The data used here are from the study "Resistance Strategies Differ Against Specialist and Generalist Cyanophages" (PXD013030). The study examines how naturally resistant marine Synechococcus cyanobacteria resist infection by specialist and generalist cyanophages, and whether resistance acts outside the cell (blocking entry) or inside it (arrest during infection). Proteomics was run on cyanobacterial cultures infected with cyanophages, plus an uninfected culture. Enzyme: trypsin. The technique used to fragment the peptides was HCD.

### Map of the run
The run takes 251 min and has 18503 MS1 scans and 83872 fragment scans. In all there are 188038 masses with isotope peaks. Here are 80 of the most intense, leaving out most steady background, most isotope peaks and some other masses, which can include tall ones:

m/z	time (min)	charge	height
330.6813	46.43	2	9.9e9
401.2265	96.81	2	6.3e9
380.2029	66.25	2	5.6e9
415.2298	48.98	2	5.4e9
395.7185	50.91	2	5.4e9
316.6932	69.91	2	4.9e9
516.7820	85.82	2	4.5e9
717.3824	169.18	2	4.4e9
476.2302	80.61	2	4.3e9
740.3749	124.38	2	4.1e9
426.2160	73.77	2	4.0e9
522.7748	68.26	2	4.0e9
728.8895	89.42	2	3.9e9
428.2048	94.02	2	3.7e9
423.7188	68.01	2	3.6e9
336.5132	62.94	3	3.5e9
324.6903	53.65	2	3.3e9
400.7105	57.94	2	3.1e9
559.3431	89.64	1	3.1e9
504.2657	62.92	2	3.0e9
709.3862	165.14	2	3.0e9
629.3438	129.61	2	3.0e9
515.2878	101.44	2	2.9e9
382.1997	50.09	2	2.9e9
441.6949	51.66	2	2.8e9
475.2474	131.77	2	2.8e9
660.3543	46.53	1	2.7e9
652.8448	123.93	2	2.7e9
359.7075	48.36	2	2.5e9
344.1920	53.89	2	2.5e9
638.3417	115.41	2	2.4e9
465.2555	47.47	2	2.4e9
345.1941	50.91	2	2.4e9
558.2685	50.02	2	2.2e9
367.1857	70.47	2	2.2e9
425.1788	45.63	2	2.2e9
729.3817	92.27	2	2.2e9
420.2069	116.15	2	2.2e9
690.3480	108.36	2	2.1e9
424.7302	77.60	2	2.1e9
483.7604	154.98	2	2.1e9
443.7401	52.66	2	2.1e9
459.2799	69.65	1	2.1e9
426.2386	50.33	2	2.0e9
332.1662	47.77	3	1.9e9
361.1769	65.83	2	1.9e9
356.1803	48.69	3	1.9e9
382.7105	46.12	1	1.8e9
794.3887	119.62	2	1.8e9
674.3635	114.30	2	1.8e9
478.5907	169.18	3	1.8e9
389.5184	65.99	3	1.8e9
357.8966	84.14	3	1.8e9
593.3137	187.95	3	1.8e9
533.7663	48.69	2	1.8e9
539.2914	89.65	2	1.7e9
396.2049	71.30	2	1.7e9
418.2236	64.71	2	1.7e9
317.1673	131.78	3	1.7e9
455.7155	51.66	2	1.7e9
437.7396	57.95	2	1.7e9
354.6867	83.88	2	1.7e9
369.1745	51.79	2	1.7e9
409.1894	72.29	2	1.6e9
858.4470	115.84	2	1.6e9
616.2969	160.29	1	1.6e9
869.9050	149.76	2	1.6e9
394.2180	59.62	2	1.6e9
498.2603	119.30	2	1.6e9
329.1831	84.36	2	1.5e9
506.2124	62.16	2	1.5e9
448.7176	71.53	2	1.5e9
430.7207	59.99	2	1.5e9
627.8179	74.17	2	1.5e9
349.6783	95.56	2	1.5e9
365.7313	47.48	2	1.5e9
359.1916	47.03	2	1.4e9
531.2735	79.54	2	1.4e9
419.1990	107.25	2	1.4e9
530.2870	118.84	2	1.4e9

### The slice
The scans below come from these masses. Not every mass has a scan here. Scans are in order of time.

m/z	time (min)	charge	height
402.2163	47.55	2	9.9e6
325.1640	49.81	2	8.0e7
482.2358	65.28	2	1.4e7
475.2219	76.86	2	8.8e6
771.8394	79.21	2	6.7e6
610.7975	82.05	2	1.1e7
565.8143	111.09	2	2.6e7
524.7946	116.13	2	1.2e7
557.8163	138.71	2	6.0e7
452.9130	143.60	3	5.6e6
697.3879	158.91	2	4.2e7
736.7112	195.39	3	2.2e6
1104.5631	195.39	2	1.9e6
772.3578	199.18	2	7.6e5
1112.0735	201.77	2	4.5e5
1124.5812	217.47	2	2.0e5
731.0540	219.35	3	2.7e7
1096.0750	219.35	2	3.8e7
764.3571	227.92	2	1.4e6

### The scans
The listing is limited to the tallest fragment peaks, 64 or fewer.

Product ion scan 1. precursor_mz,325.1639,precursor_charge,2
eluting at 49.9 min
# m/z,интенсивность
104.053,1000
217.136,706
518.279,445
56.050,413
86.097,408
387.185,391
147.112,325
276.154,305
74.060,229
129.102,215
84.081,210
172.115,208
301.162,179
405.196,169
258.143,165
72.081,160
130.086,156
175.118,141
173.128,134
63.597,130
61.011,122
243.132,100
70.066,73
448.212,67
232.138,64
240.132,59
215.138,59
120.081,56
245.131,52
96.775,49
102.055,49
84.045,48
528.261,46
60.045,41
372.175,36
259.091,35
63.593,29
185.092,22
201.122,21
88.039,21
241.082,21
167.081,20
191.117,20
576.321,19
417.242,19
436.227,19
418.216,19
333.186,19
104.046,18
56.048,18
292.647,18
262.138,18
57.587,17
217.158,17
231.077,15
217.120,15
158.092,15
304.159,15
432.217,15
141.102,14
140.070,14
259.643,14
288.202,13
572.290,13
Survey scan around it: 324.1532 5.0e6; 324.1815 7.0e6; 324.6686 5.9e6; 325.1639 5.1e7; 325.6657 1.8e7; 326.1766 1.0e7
Call: unassigned

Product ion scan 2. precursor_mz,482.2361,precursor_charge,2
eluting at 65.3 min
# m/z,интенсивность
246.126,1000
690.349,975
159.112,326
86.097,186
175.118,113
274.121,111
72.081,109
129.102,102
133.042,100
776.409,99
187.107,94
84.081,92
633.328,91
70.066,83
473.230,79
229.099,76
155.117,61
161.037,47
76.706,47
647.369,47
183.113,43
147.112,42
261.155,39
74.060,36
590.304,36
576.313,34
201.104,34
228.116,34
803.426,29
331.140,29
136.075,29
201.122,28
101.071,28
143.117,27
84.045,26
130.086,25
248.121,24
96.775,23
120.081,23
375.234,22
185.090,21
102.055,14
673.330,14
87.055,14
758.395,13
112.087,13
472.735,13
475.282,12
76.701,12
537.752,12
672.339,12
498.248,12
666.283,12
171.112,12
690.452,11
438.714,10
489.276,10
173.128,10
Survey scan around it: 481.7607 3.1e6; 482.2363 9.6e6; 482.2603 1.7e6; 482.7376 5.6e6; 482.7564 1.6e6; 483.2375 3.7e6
Call: C[Carbamidomethyl]IGGSNSIR
Probability: 0.99
Fragment annotation:
m/z 246.126: a2
m/z 690.349: y7
m/z 86.097: L/I immonium
m/z 175.118: y1
m/z 274.121: b2
m/z 133.042: a1
m/z 633.328: y6
m/z 473.230: precursor-H2O++
m/z 183.113: internal-SI-H2O
m/z 576.313: y5
m/z 803.426: y8
m/z 331.140: b3
m/z 201.122: internal-SI
m/z 143.117: internal-IG-CO
m/z 375.234: y3
m/z 673.330: y7-NH3
m/z 87.055: N immonium
m/z 112.087: R-NH3 immonium
m/z 672.339: y7-H2O
m/z 171.112: internal-IG
m/z 489.276: y4
m/z 173.128: internal-SI-CO

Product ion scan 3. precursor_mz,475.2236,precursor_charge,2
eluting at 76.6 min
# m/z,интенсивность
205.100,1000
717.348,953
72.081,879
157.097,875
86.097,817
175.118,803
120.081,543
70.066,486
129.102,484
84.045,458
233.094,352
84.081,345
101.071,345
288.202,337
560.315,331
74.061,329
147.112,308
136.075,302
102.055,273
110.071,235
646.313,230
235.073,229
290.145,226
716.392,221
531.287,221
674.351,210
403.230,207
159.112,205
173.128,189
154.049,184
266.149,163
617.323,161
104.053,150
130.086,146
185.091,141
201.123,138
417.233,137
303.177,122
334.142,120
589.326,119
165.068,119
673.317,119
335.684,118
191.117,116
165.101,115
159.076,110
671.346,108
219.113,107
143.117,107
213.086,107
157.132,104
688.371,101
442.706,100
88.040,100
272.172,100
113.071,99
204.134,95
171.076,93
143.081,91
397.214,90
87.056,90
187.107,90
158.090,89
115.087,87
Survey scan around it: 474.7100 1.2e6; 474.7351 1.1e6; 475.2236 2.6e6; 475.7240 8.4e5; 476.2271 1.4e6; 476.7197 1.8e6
Call: TMADQIDR
Probability: 0.99
Fragment annotation:
m/z 205.100: a2
m/z 717.348: y6
m/z 86.097: L/I immonium
m/z 175.118: y1
m/z 84.045: Q-NH3 immonium
m/z 233.094: b2
m/z 101.071: Q immonium
m/z 74.061: a1
m/z 646.313: y5
m/z 290.145: y2
m/z 531.287: y4
m/z 403.230: y3
m/z 266.149: y4++
m/z 104.053: M immonium
m/z 88.040: D immonium
m/z 158.090: y1-NH3

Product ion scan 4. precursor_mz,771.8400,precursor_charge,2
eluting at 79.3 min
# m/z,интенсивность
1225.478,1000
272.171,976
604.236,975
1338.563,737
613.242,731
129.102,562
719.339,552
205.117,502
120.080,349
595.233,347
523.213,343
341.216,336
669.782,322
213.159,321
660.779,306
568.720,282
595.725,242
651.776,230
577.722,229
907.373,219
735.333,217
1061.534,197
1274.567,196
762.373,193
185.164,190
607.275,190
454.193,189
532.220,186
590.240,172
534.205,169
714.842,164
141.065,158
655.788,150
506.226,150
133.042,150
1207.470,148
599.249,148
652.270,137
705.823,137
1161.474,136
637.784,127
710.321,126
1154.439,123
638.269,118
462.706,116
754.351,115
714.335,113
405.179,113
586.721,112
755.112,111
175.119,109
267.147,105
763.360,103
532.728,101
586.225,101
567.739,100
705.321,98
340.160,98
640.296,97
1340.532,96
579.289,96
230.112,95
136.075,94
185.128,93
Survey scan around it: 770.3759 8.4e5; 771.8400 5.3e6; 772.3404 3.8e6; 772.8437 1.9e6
Call: KM[Oxidation]ETTQGDC[Carbamidomethyl]SALVS
Probability: 0.99
Fragment annotation:
m/z 1225.478: b11
m/z 604.236: b11-H2O++
m/z 1338.563: b12
m/z 613.242: b11++
m/z 205.117: y2
m/z 669.782: b12++
m/z 213.159: internal-LV
m/z 660.779: b12-H2O++
m/z 568.720: b10-H2O++
m/z 577.722: b10++
m/z 907.373: b8
m/z 735.333: b6
m/z 1274.567: b12-CH4SO
m/z 185.164: internal-LV-CO
m/z 607.275: b5
m/z 454.193: b8++
m/z 590.240: b5-NH3
m/z 534.205: b9++
m/z 506.226: b4
m/z 133.042: C(cam) immonium
m/z 1207.470: b11-H2O
m/z 1161.474: b11-CH4SO
m/z 710.321: b13-H2O++
m/z 1154.439: b10
m/z 405.179: b3
m/z 230.112: internal-TQ
m/z 185.128: internal-AL

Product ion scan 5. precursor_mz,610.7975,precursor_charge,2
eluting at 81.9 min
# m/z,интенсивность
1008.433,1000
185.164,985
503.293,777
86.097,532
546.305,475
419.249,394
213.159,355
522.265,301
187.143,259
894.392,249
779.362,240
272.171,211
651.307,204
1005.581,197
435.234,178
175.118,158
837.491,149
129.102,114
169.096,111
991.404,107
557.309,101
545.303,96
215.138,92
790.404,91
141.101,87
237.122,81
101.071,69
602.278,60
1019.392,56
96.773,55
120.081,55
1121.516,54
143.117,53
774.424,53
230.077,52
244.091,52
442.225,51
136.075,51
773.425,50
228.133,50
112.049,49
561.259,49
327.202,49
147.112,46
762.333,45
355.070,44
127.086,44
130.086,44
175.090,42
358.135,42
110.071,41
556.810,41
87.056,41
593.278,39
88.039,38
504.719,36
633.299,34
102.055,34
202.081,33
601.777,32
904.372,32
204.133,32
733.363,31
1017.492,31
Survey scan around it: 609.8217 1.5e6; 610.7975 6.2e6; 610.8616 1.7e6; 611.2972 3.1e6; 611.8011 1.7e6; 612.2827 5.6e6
Call: VINDQESPYR
Probability: 0.99
Fragment annotation:
m/z 1008.433: y8
m/z 185.164: a2
m/z 86.097: L/I immonium
m/z 213.159: b2
m/z 522.265: y4
m/z 894.392: y7
m/z 779.362: y6
m/z 651.307: y5
m/z 435.234: y3
m/z 175.118: y1
m/z 991.404: y8-NH3
m/z 101.071: Q immonium
m/z 602.278: precursor-NH3++
m/z 1121.516: y9
m/z 230.077: internal-ND
m/z 244.091: internal-DQ
m/z 442.225: b4
m/z 136.075: Y immonium
m/z 228.133: internal-IN
m/z 561.259: y9++
m/z 327.202: b3
m/z 762.333: y6-NH3
m/z 358.135: internal-NDQ
m/z 87.056: N immonium
m/z 88.039: D immonium
m/z 504.719: y8++
m/z 633.299: y5-H2O
m/z 102.055: E immonium
m/z 202.081: internal-ND-CO

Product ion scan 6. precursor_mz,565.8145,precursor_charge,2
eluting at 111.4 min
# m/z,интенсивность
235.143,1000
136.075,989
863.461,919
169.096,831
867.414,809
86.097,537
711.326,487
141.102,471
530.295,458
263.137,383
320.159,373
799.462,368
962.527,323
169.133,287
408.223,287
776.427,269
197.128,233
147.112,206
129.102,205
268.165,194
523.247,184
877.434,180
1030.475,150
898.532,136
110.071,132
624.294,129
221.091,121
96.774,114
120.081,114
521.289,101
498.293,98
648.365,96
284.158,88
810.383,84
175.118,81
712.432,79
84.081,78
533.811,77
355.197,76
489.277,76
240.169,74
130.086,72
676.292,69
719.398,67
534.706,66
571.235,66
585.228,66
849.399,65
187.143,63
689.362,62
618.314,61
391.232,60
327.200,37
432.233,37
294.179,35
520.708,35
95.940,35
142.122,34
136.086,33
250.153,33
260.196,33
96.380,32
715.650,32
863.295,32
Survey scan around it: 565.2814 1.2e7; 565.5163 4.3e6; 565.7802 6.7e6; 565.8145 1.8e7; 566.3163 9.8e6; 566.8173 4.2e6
Call: APVSGAAM[Oxidation]GLIK
Probability: 0.99
Fragment annotation:
m/z 863.461: y9
m/z 169.096: b2
m/z 86.097: L/I immonium
m/z 141.102: a2
m/z 530.295: y11++
m/z 799.462: y9-CH4SO
m/z 962.527: y10
m/z 776.427: y8
m/z 147.112: y1
m/z 129.102: y1-H2O
m/z 268.165: b3
m/z 898.532: y10-CH4SO
m/z 521.289: y11-H2O++
m/z 498.293: y11-CH4SO++
m/z 648.365: y6
m/z 284.158: internal-PVS
m/z 712.432: y8-CH4SO
m/z 84.081: K-NH3 immonium
m/z 533.811: precursor-CH4SO++
m/z 355.197: b4
m/z 240.169: a3
m/z 130.086: y1-NH3
m/z 719.398: y7
m/z 327.200: a4
m/z 432.233: y9++
m/z 250.153: b3-H2O
m/z 260.196: y2

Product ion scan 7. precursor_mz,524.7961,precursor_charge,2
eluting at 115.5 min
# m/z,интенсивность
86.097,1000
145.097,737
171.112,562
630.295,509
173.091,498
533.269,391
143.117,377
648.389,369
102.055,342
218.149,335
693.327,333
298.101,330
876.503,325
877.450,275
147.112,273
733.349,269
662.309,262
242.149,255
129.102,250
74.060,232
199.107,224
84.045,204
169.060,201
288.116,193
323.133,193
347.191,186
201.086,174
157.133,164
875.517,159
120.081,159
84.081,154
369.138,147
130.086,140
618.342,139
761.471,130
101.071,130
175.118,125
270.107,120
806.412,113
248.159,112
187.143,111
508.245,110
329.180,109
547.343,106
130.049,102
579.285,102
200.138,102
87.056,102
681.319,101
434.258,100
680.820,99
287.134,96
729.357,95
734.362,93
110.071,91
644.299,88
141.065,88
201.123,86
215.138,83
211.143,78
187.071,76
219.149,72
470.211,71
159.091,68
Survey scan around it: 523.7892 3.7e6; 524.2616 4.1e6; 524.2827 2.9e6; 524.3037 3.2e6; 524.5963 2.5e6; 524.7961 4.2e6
Call: TAN[Deamidated]ITLSVTK
Probability: 0.98
Fragment annotation:
m/z 86.097: L/I immonium
m/z 145.097: a2
m/z 173.091: b2
m/z 648.389: y6
m/z 876.503: y8
m/z 147.112: y1
m/z 129.102: y1-H2O
m/z 74.060: a1
m/z 288.116: b3
m/z 84.081: K-NH3 immonium
m/z 130.086: y1-NH3
m/z 761.471: y7
m/z 270.107: b3-H2O
m/z 248.159: y2
m/z 547.343: y5
m/z 434.258: y4

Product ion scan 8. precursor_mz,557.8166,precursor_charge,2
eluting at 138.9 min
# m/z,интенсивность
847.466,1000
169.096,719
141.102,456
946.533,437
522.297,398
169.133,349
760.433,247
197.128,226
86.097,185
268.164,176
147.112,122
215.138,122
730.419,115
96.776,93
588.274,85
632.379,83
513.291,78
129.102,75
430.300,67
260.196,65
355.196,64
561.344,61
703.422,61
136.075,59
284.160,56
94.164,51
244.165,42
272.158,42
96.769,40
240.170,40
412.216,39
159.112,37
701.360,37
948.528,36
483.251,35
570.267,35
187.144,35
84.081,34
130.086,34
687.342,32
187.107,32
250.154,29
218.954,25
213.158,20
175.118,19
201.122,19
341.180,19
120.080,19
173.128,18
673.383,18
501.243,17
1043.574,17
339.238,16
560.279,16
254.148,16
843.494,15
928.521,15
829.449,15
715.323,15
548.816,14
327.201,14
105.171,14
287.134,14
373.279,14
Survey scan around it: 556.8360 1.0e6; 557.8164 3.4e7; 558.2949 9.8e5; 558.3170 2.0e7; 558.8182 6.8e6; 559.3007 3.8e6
Compared with scan 6, the neutral mass is about 16.00 Da lighter. Shared peaks include scan 6's b2, b3, b4, y1 and y2. Moved by the same mass, divided by the ion's charge: scan 6's y6 to 632.379, y8 to 760.433, y9 to 847.466, y10 to 946.533, y11++ to 522.297.
Call: APVSGAAMGLIK
Probability: 0.99
Fragment annotation:
m/z 847.466: y9
m/z 169.096: b2
m/z 141.102: a2
m/z 946.533: y10
m/z 522.297: y11++
m/z 169.133: internal-PV-CO
m/z 760.433: y8
m/z 197.128: internal-PV
m/z 86.097: L/I immonium
m/z 268.164: b3
m/z 147.112: y1
m/z 632.379: y6
m/z 513.291: y11-H2O++
m/z 129.102: y1-H2O
m/z 430.300: y4
m/z 260.196: y2
m/z 355.196: b4
m/z 561.344: y5
m/z 284.160: internal-PVS
m/z 240.170: a3
m/z 412.216: b5
m/z 159.112: internal-VS-CO
m/z 483.251: b6
m/z 84.081: K-NH3 immonium
m/z 130.086: y1-NH3
m/z 187.107: internal-VS
m/z 250.154: b3-H2O
m/z 341.180: internal-PVSG
m/z 928.521: y10-H2O
m/z 829.449: y9-H2O
m/z 548.816: precursor-H2O++
m/z 327.201: a4
m/z 287.134: internal-SGAA
m/z 373.279: y3

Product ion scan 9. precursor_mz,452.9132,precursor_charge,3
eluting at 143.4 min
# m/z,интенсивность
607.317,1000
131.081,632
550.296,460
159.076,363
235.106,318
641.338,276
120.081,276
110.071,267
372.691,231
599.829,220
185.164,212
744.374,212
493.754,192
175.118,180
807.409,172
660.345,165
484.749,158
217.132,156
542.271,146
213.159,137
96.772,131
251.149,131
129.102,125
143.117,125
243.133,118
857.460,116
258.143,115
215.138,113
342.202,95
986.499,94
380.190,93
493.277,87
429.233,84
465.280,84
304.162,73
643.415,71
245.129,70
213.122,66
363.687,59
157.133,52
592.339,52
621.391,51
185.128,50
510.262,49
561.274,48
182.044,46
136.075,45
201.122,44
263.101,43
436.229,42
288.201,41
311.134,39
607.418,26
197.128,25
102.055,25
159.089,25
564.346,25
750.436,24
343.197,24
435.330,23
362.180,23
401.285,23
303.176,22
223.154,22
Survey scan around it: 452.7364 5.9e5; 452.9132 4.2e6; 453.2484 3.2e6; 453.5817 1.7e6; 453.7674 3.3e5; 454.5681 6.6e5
Call: SAVIELHPFSTR
Probability: 0.99
Fragment annotation:
m/z 607.317: y5
m/z 131.081: a2
m/z 550.296: y9++
m/z 159.076: b2
m/z 235.106: internal-FS
m/z 120.081: F immonium
m/z 110.071: H immonium
m/z 372.691: y6++
m/z 599.829: y10++
m/z 185.164: internal-VI-CO
m/z 744.374: y6
m/z 493.754: y8++
m/z 175.118: y1
m/z 484.749: y8-H2O++
m/z 217.132: internal-PF-CO
m/z 213.159: internal-VI
m/z 251.149: internal-LH
m/z 243.133: internal-IE
m/z 857.460: y7
m/z 258.143: b3
m/z 215.138: internal-IE-CO
m/z 342.202: internal-VIE
m/z 986.499: y8
m/z 380.190: internal-ELH
m/z 493.277: internal-IELH
m/z 429.233: y7++
m/z 304.162: y5++
m/z 245.129: internal-PF
m/z 363.687: y6-H2O++
m/z 510.262: y4
m/z 102.055: E immonium
m/z 362.180: internal-ELH-H2O
m/z 223.154: internal-LH-CO

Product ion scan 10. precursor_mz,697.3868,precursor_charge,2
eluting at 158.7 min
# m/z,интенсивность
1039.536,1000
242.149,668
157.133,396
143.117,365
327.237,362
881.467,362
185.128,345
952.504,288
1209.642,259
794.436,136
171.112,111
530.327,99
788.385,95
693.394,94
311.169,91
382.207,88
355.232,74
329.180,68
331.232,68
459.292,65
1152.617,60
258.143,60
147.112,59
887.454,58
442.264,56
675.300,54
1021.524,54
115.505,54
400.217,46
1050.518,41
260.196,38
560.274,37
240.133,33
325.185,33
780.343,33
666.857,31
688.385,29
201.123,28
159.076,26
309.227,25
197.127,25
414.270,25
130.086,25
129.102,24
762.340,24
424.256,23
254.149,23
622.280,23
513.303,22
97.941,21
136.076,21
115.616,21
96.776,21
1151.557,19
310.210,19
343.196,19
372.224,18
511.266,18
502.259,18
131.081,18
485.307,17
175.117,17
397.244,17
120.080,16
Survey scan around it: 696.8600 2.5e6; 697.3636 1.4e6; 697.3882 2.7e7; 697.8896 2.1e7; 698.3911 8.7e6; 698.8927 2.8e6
Call: ALGISASTYAQALK
Probability: 0.99
Fragment annotation:
m/z 1039.536: y10
m/z 242.149: b3
m/z 157.133: a2
m/z 143.117: internal-LG-CO
m/z 327.237: a4
m/z 881.467: y8
m/z 185.128: b2
m/z 952.504: y9
m/z 1209.642: y12
m/z 794.436: y7
m/z 171.112: internal-LG
m/z 530.327: y5
m/z 693.394: y6
m/z 355.232: b4
m/z 329.180: internal-GISA
m/z 331.232: y3
m/z 459.292: y4
m/z 1152.617: y11
m/z 258.143: internal-GIS
m/z 147.112: y1
m/z 442.264: b5
m/z 1021.524: y10-H2O
m/z 260.196: y2
m/z 240.133: internal-GIS-H2O
m/z 688.385: precursor-H2O++
m/z 201.123: internal-IS
m/z 159.076: internal-SA
m/z 414.270: a5
m/z 130.086: y1-NH3
m/z 129.102: y1-H2O
m/z 424.256: b5-H2O
m/z 513.303: b6
m/z 136.076: Y immonium
m/z 511.266: y10-H2O++
m/z 131.081: internal-SA-CO
m/z 485.307: a6

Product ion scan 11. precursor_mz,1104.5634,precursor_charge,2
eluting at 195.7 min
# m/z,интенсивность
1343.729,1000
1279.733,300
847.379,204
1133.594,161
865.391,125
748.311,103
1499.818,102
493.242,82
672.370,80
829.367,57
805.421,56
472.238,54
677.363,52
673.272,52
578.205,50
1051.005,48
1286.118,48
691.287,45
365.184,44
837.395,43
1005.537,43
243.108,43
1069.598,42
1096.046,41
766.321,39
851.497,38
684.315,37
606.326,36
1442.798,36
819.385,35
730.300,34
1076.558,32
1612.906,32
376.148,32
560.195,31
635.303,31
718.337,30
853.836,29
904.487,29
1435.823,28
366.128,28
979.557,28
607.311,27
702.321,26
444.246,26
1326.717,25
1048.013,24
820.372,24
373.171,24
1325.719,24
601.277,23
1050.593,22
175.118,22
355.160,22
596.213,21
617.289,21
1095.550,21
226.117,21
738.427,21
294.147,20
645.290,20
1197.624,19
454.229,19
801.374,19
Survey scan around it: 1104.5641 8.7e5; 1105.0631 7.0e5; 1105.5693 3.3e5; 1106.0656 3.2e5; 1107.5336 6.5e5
Call: ETYN[Deamidated]SLGVPIGATVQAIQAM[Oxidation]K
Probability: 0.95
Fragment annotation:
m/z 1343.729: y13
m/z 1279.733: y13-CH4SO
m/z 847.379: b8-H2O
m/z 1133.594: y11
m/z 865.391: b8
m/z 748.311: b7-H2O
m/z 1499.818: y15
m/z 493.242: y4
m/z 672.370: y13++
m/z 805.421: y7
m/z 677.363: y6
m/z 578.205: b5-H2O
m/z 691.287: b6-H2O
m/z 365.184: y3
m/z 837.395: a8
m/z 1005.537: y9
m/z 1069.598: y11-CH4SO
m/z 1096.046: precursor-NH3++
m/z 766.321: b7
m/z 606.326: y5
m/z 1442.798: y14
m/z 1612.906: y16
m/z 376.148: b3-H2O
m/z 904.487: y8
m/z 1435.823: y15-CH4SO
m/z 366.128: internal-YN[Deamidated]S
m/z 1326.717: y13-H2O iso1
m/z 373.171: internal-N[Deamidated]SLG
m/z 1325.719: y13-H2O
m/z 596.213: b5
m/z 1095.550: precursor-H2O++
m/z 294.147: y2

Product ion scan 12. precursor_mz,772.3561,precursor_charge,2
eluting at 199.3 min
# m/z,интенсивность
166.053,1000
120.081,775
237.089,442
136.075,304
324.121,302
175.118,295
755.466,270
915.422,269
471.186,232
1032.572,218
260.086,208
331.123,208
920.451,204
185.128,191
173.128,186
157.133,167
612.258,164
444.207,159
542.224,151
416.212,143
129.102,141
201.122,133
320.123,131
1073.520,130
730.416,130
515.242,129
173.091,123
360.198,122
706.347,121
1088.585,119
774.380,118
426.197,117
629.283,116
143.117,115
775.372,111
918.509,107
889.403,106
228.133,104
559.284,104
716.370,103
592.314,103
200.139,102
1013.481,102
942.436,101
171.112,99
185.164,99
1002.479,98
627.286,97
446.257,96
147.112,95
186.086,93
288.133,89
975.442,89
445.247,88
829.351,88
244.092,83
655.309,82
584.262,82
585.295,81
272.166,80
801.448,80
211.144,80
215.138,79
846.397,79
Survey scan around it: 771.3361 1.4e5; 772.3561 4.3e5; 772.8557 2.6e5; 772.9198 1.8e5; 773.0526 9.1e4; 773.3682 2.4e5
Call: SGDALANPYLAFSAM[Oxidation]
Probability: 0.99
Fragment annotation:
m/z 166.053: y1
m/z 120.081: F immonium
m/z 237.089: y2
m/z 136.075: Y immonium
m/z 324.121: y3
m/z 915.422: y8
m/z 471.186: y4
m/z 260.086: b3
m/z 331.123: b4
m/z 185.128: internal-AL
m/z 157.133: internal-AL-CO
m/z 612.258: b7-NH3
m/z 444.207: b5
m/z 542.224: y5
m/z 416.212: a5
m/z 1073.520: b11
m/z 515.242: b6
m/z 173.091: y2-CH4SO
m/z 426.197: b5-H2O
m/z 629.283: b7
m/z 889.403: b9
m/z 592.314: internal-PYLAF
m/z 1002.479: b10
m/z 186.086: internal-AN
m/z 244.092: internal-GDA
m/z 655.309: y6

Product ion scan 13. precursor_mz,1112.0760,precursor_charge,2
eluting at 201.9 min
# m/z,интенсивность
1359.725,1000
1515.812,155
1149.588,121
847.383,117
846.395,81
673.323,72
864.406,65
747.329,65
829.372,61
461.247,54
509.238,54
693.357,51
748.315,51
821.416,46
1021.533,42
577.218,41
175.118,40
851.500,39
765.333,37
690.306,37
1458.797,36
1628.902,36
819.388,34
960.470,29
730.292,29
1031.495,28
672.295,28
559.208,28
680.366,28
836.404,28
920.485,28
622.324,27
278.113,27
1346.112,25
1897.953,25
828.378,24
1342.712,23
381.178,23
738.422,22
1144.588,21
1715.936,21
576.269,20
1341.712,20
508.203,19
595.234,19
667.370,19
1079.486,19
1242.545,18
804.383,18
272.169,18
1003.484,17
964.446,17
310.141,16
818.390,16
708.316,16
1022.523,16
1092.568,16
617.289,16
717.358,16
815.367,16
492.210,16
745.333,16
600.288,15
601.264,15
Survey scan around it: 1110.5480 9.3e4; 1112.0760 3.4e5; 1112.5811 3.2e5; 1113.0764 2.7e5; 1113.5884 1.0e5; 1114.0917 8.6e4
Call: ETYNSLGVPIGATVQAIQAM[Dioxidation]K
Probability: 0.90
Fragment annotation:
m/z 1359.725: y13
m/z 1515.812: y15
m/z 1149.588: y11
m/z 847.383: b8-NH3
m/z 846.395: b8-H2O
m/z 864.406: b8
m/z 747.329: b7-H2O
m/z 509.238: y4
m/z 693.357: y6
m/z 748.315: b7-NH3
m/z 821.416: y7
m/z 1021.533: y9
m/z 577.218: b5-H2O
m/z 765.333: b7
m/z 690.306: b6-H2O
m/z 1458.797: y14
m/z 1628.902: y16
m/z 680.366: y13++
m/z 920.485: y8
m/z 622.324: y5
m/z 278.113: internal-YN
m/z 1342.712: y13-NH3
m/z 381.178: y3
m/z 1715.936: y17
m/z 1341.712: y13-H2O
m/z 508.203: b4
m/z 595.234: b5
m/z 804.383: y7-NH3
m/z 310.141: y2
m/z 708.316: b6
m/z 1092.568: y10
m/z 492.210: y4-NH3

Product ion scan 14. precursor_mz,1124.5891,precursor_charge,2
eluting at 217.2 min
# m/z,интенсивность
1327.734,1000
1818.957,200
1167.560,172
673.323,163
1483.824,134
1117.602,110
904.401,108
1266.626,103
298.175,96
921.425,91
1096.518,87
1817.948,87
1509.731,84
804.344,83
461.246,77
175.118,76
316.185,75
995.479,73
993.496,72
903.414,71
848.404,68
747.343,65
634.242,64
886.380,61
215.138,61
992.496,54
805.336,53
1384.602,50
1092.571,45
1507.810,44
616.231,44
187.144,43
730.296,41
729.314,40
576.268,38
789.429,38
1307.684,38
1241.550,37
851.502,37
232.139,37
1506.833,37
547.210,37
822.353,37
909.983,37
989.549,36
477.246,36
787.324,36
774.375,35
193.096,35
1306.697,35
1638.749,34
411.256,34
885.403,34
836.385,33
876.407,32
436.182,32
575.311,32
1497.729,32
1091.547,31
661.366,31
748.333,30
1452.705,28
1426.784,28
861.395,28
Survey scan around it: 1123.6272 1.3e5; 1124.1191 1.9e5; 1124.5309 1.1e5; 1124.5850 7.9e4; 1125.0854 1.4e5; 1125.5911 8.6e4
Call: [Carbamidomethyl]-ETYNSLGVPIGATVQAIQAMK
Probability: 0.25
Other candidates: E[Carbamidomethyl]TYNSLGVPIGATVQAIQAMK, 0.10; none of these, 0.65
Localization is not certain.
Fragment annotation, assuming the first:
m/z 1327.734: y13
m/z 1483.824: y15
m/z 1117.602: y11
m/z 904.401: b8-NH3
m/z 921.425: b8
m/z 804.344: b7-H2O
m/z 903.414: b8-H2O
m/z 634.242: b5-H2O
m/z 805.336: b7-NH3
m/z 789.429: y7
m/z 547.210: b4-H2O
m/z 822.353: b7
m/z 989.549: y9
m/z 477.246: y4
m/z 661.366: y6
m/z 1426.784: y14

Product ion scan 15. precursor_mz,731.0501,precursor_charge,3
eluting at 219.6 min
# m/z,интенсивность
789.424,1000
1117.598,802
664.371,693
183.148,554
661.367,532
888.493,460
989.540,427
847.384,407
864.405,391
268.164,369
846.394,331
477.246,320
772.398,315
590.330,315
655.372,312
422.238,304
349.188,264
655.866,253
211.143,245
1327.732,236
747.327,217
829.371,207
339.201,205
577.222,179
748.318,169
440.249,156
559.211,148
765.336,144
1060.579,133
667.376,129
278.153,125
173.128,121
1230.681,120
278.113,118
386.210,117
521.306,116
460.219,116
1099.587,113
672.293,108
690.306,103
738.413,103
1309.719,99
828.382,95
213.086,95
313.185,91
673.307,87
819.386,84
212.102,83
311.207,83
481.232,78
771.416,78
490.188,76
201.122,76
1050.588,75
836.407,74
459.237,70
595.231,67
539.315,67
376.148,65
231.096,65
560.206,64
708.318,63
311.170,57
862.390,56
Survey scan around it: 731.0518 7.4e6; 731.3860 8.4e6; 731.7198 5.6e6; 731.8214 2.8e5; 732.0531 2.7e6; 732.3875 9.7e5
Compared with scan 13, the neutral mass is about 32.01 Da lighter. Recurring here: scan 13's b5, b6, b7 and b8. Moved by the same mass: that scan's y7 to 789.424, y8 to 888.493, y9 to 989.540, y10 to 1060.579, y11 to 1117.598.
Call: ETYNSLGVPIGATVQAIQAMK
Probability: 0.99
Fragment annotation:
m/z 789.424: y7
m/z 1117.598: y11
m/z 664.371: y13++
m/z 183.148: internal-PI-CO
m/z 661.367: y6
m/z 888.493: y8
m/z 989.540: y9
m/z 847.384: b8-NH3
m/z 864.405: b8
m/z 268.164: internal-PIG
m/z 846.394: b8-H2O
m/z 477.246: y4
m/z 772.398: y7-NH3
m/z 590.330: y5
m/z 349.188: y3
m/z 211.143: internal-PI
m/z 1327.732: y13
m/z 747.327: b7-H2O
m/z 339.201: internal-PIGA
m/z 577.222: b5-H2O
m/z 748.318: b7-NH3
m/z 440.249: internal-PIGAT
m/z 765.336: b7
m/z 1060.579: y10
m/z 278.153: y2
m/z 173.128: internal-SL-CO
m/z 1230.681: y12
m/z 278.113: internal-YN
m/z 460.219: y4-NH3
m/z 1099.587: y11-H2O
m/z 690.306: b6-H2O
m/z 1309.719: y13-H2O
m/z 213.086: b2-H2O
m/z 313.185: internal-QAI
m/z 490.188: b4-H2O
m/z 201.122: internal-SL
m/z 836.407: a8
m/z 459.237: y4-H2O
m/z 595.231: b5
m/z 539.315: internal-PIGATV
m/z 376.148: b3-H2O
m/z 231.096: b2
m/z 708.318: b6

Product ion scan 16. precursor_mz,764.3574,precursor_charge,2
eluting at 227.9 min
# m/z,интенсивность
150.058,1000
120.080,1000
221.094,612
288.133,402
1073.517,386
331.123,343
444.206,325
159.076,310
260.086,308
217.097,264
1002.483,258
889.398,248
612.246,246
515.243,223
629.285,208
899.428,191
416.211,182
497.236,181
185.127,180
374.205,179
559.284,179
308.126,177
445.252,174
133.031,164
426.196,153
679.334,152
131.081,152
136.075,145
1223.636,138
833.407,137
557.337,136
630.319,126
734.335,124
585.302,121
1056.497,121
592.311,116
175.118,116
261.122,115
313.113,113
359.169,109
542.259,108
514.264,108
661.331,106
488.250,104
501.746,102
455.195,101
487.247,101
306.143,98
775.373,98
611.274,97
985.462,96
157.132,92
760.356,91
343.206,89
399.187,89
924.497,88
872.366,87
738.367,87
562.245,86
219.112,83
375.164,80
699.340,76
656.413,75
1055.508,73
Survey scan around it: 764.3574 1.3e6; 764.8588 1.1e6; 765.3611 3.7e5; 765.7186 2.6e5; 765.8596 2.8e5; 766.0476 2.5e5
Against scan 12, this peptide measures about 16.00 Da lighter. The peaks in common include scan 12's b3, b4, b5, b6, b7, b9, b10 and b11. Shifted by that mass: scan 12's y1 to 150.058, y2 to 221.094, y3 to 308.126, y4 to 455.195, y8 to 899.428.
Call: SGDALANPYLAFSAM
Probability: 0.99
Fragment annotation:
m/z 150.058: y1
m/z 120.080: F immonium
m/z 221.094: y2
m/z 288.133: internal-AFS-H2O
m/z 1073.517: b11
m/z 331.123: b4
m/z 444.206: b5
m/z 159.076: internal-SA
m/z 260.086: b3
m/z 1002.483: b10
m/z 889.398: b9
m/z 515.243: b6
m/z 629.285: b7
m/z 899.428: y8
m/z 416.211: a5
m/z 497.236: b6-H2O
m/z 185.127: internal-AL
m/z 374.205: internal-PYL
m/z 308.126: y3
m/z 426.196: b5-H2O
m/z 131.081: internal-SA-CO
m/z 136.075: Y immonium
m/z 1056.497: b11-NH3
m/z 592.311: internal-PYLAF
m/z 261.122: internal-PY
m/z 313.113: b4-H2O
m/z 488.250: internal-NPYL
m/z 455.195: y4
m/z 487.247: a6
m/z 306.143: internal-AFS
m/z 611.274: b7-H2O
m/z 985.462: b10-NH3
m/z 157.132: internal-AL-CO
m/z 872.366: b9-NH3
m/z 219.112: internal-AF
m/z 375.164: internal-NPY
m/z 1055.508: b11-H2O

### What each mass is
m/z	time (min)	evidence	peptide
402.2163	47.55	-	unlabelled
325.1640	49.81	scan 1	unlabelled
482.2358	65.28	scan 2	C[Carbamidomethyl]IGGSNSIR
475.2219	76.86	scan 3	TMADQIDR
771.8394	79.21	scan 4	KM[Oxidation]ETTQGDC[Carbamidomethyl]SALVS
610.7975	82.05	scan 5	VINDQESPYR
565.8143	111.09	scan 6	APVSGAAM[Oxidation]GLIK
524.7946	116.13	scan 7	TAN[Deamidated]ITLSVTK
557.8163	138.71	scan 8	APVSGAAMGLIK
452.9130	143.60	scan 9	SAVIELHPFSTR
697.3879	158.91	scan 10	ALGISASTYAQALK
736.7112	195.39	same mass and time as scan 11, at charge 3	ETYN[Deamidated]SLGVPIGATVQAIQAM[Oxidation]K
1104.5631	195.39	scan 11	ETYN[Deamidated]SLGVPIGATVQAIQAM[Oxidation]K
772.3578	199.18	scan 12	SGDALANPYLAFSAM[Oxidation]
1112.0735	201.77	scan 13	ETYNSLGVPIGATVQAIQAM[Dioxidation]K
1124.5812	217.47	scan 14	[Carbamidomethyl]-ETYNSLGVPIGATVQAIQAMK (only a guess)
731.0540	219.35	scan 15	ETYNSLGVPIGATVQAIQAMK
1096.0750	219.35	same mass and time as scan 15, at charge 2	ETYNSLGVPIGATVQAIQAMK
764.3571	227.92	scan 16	SGDALANPYLAFSAM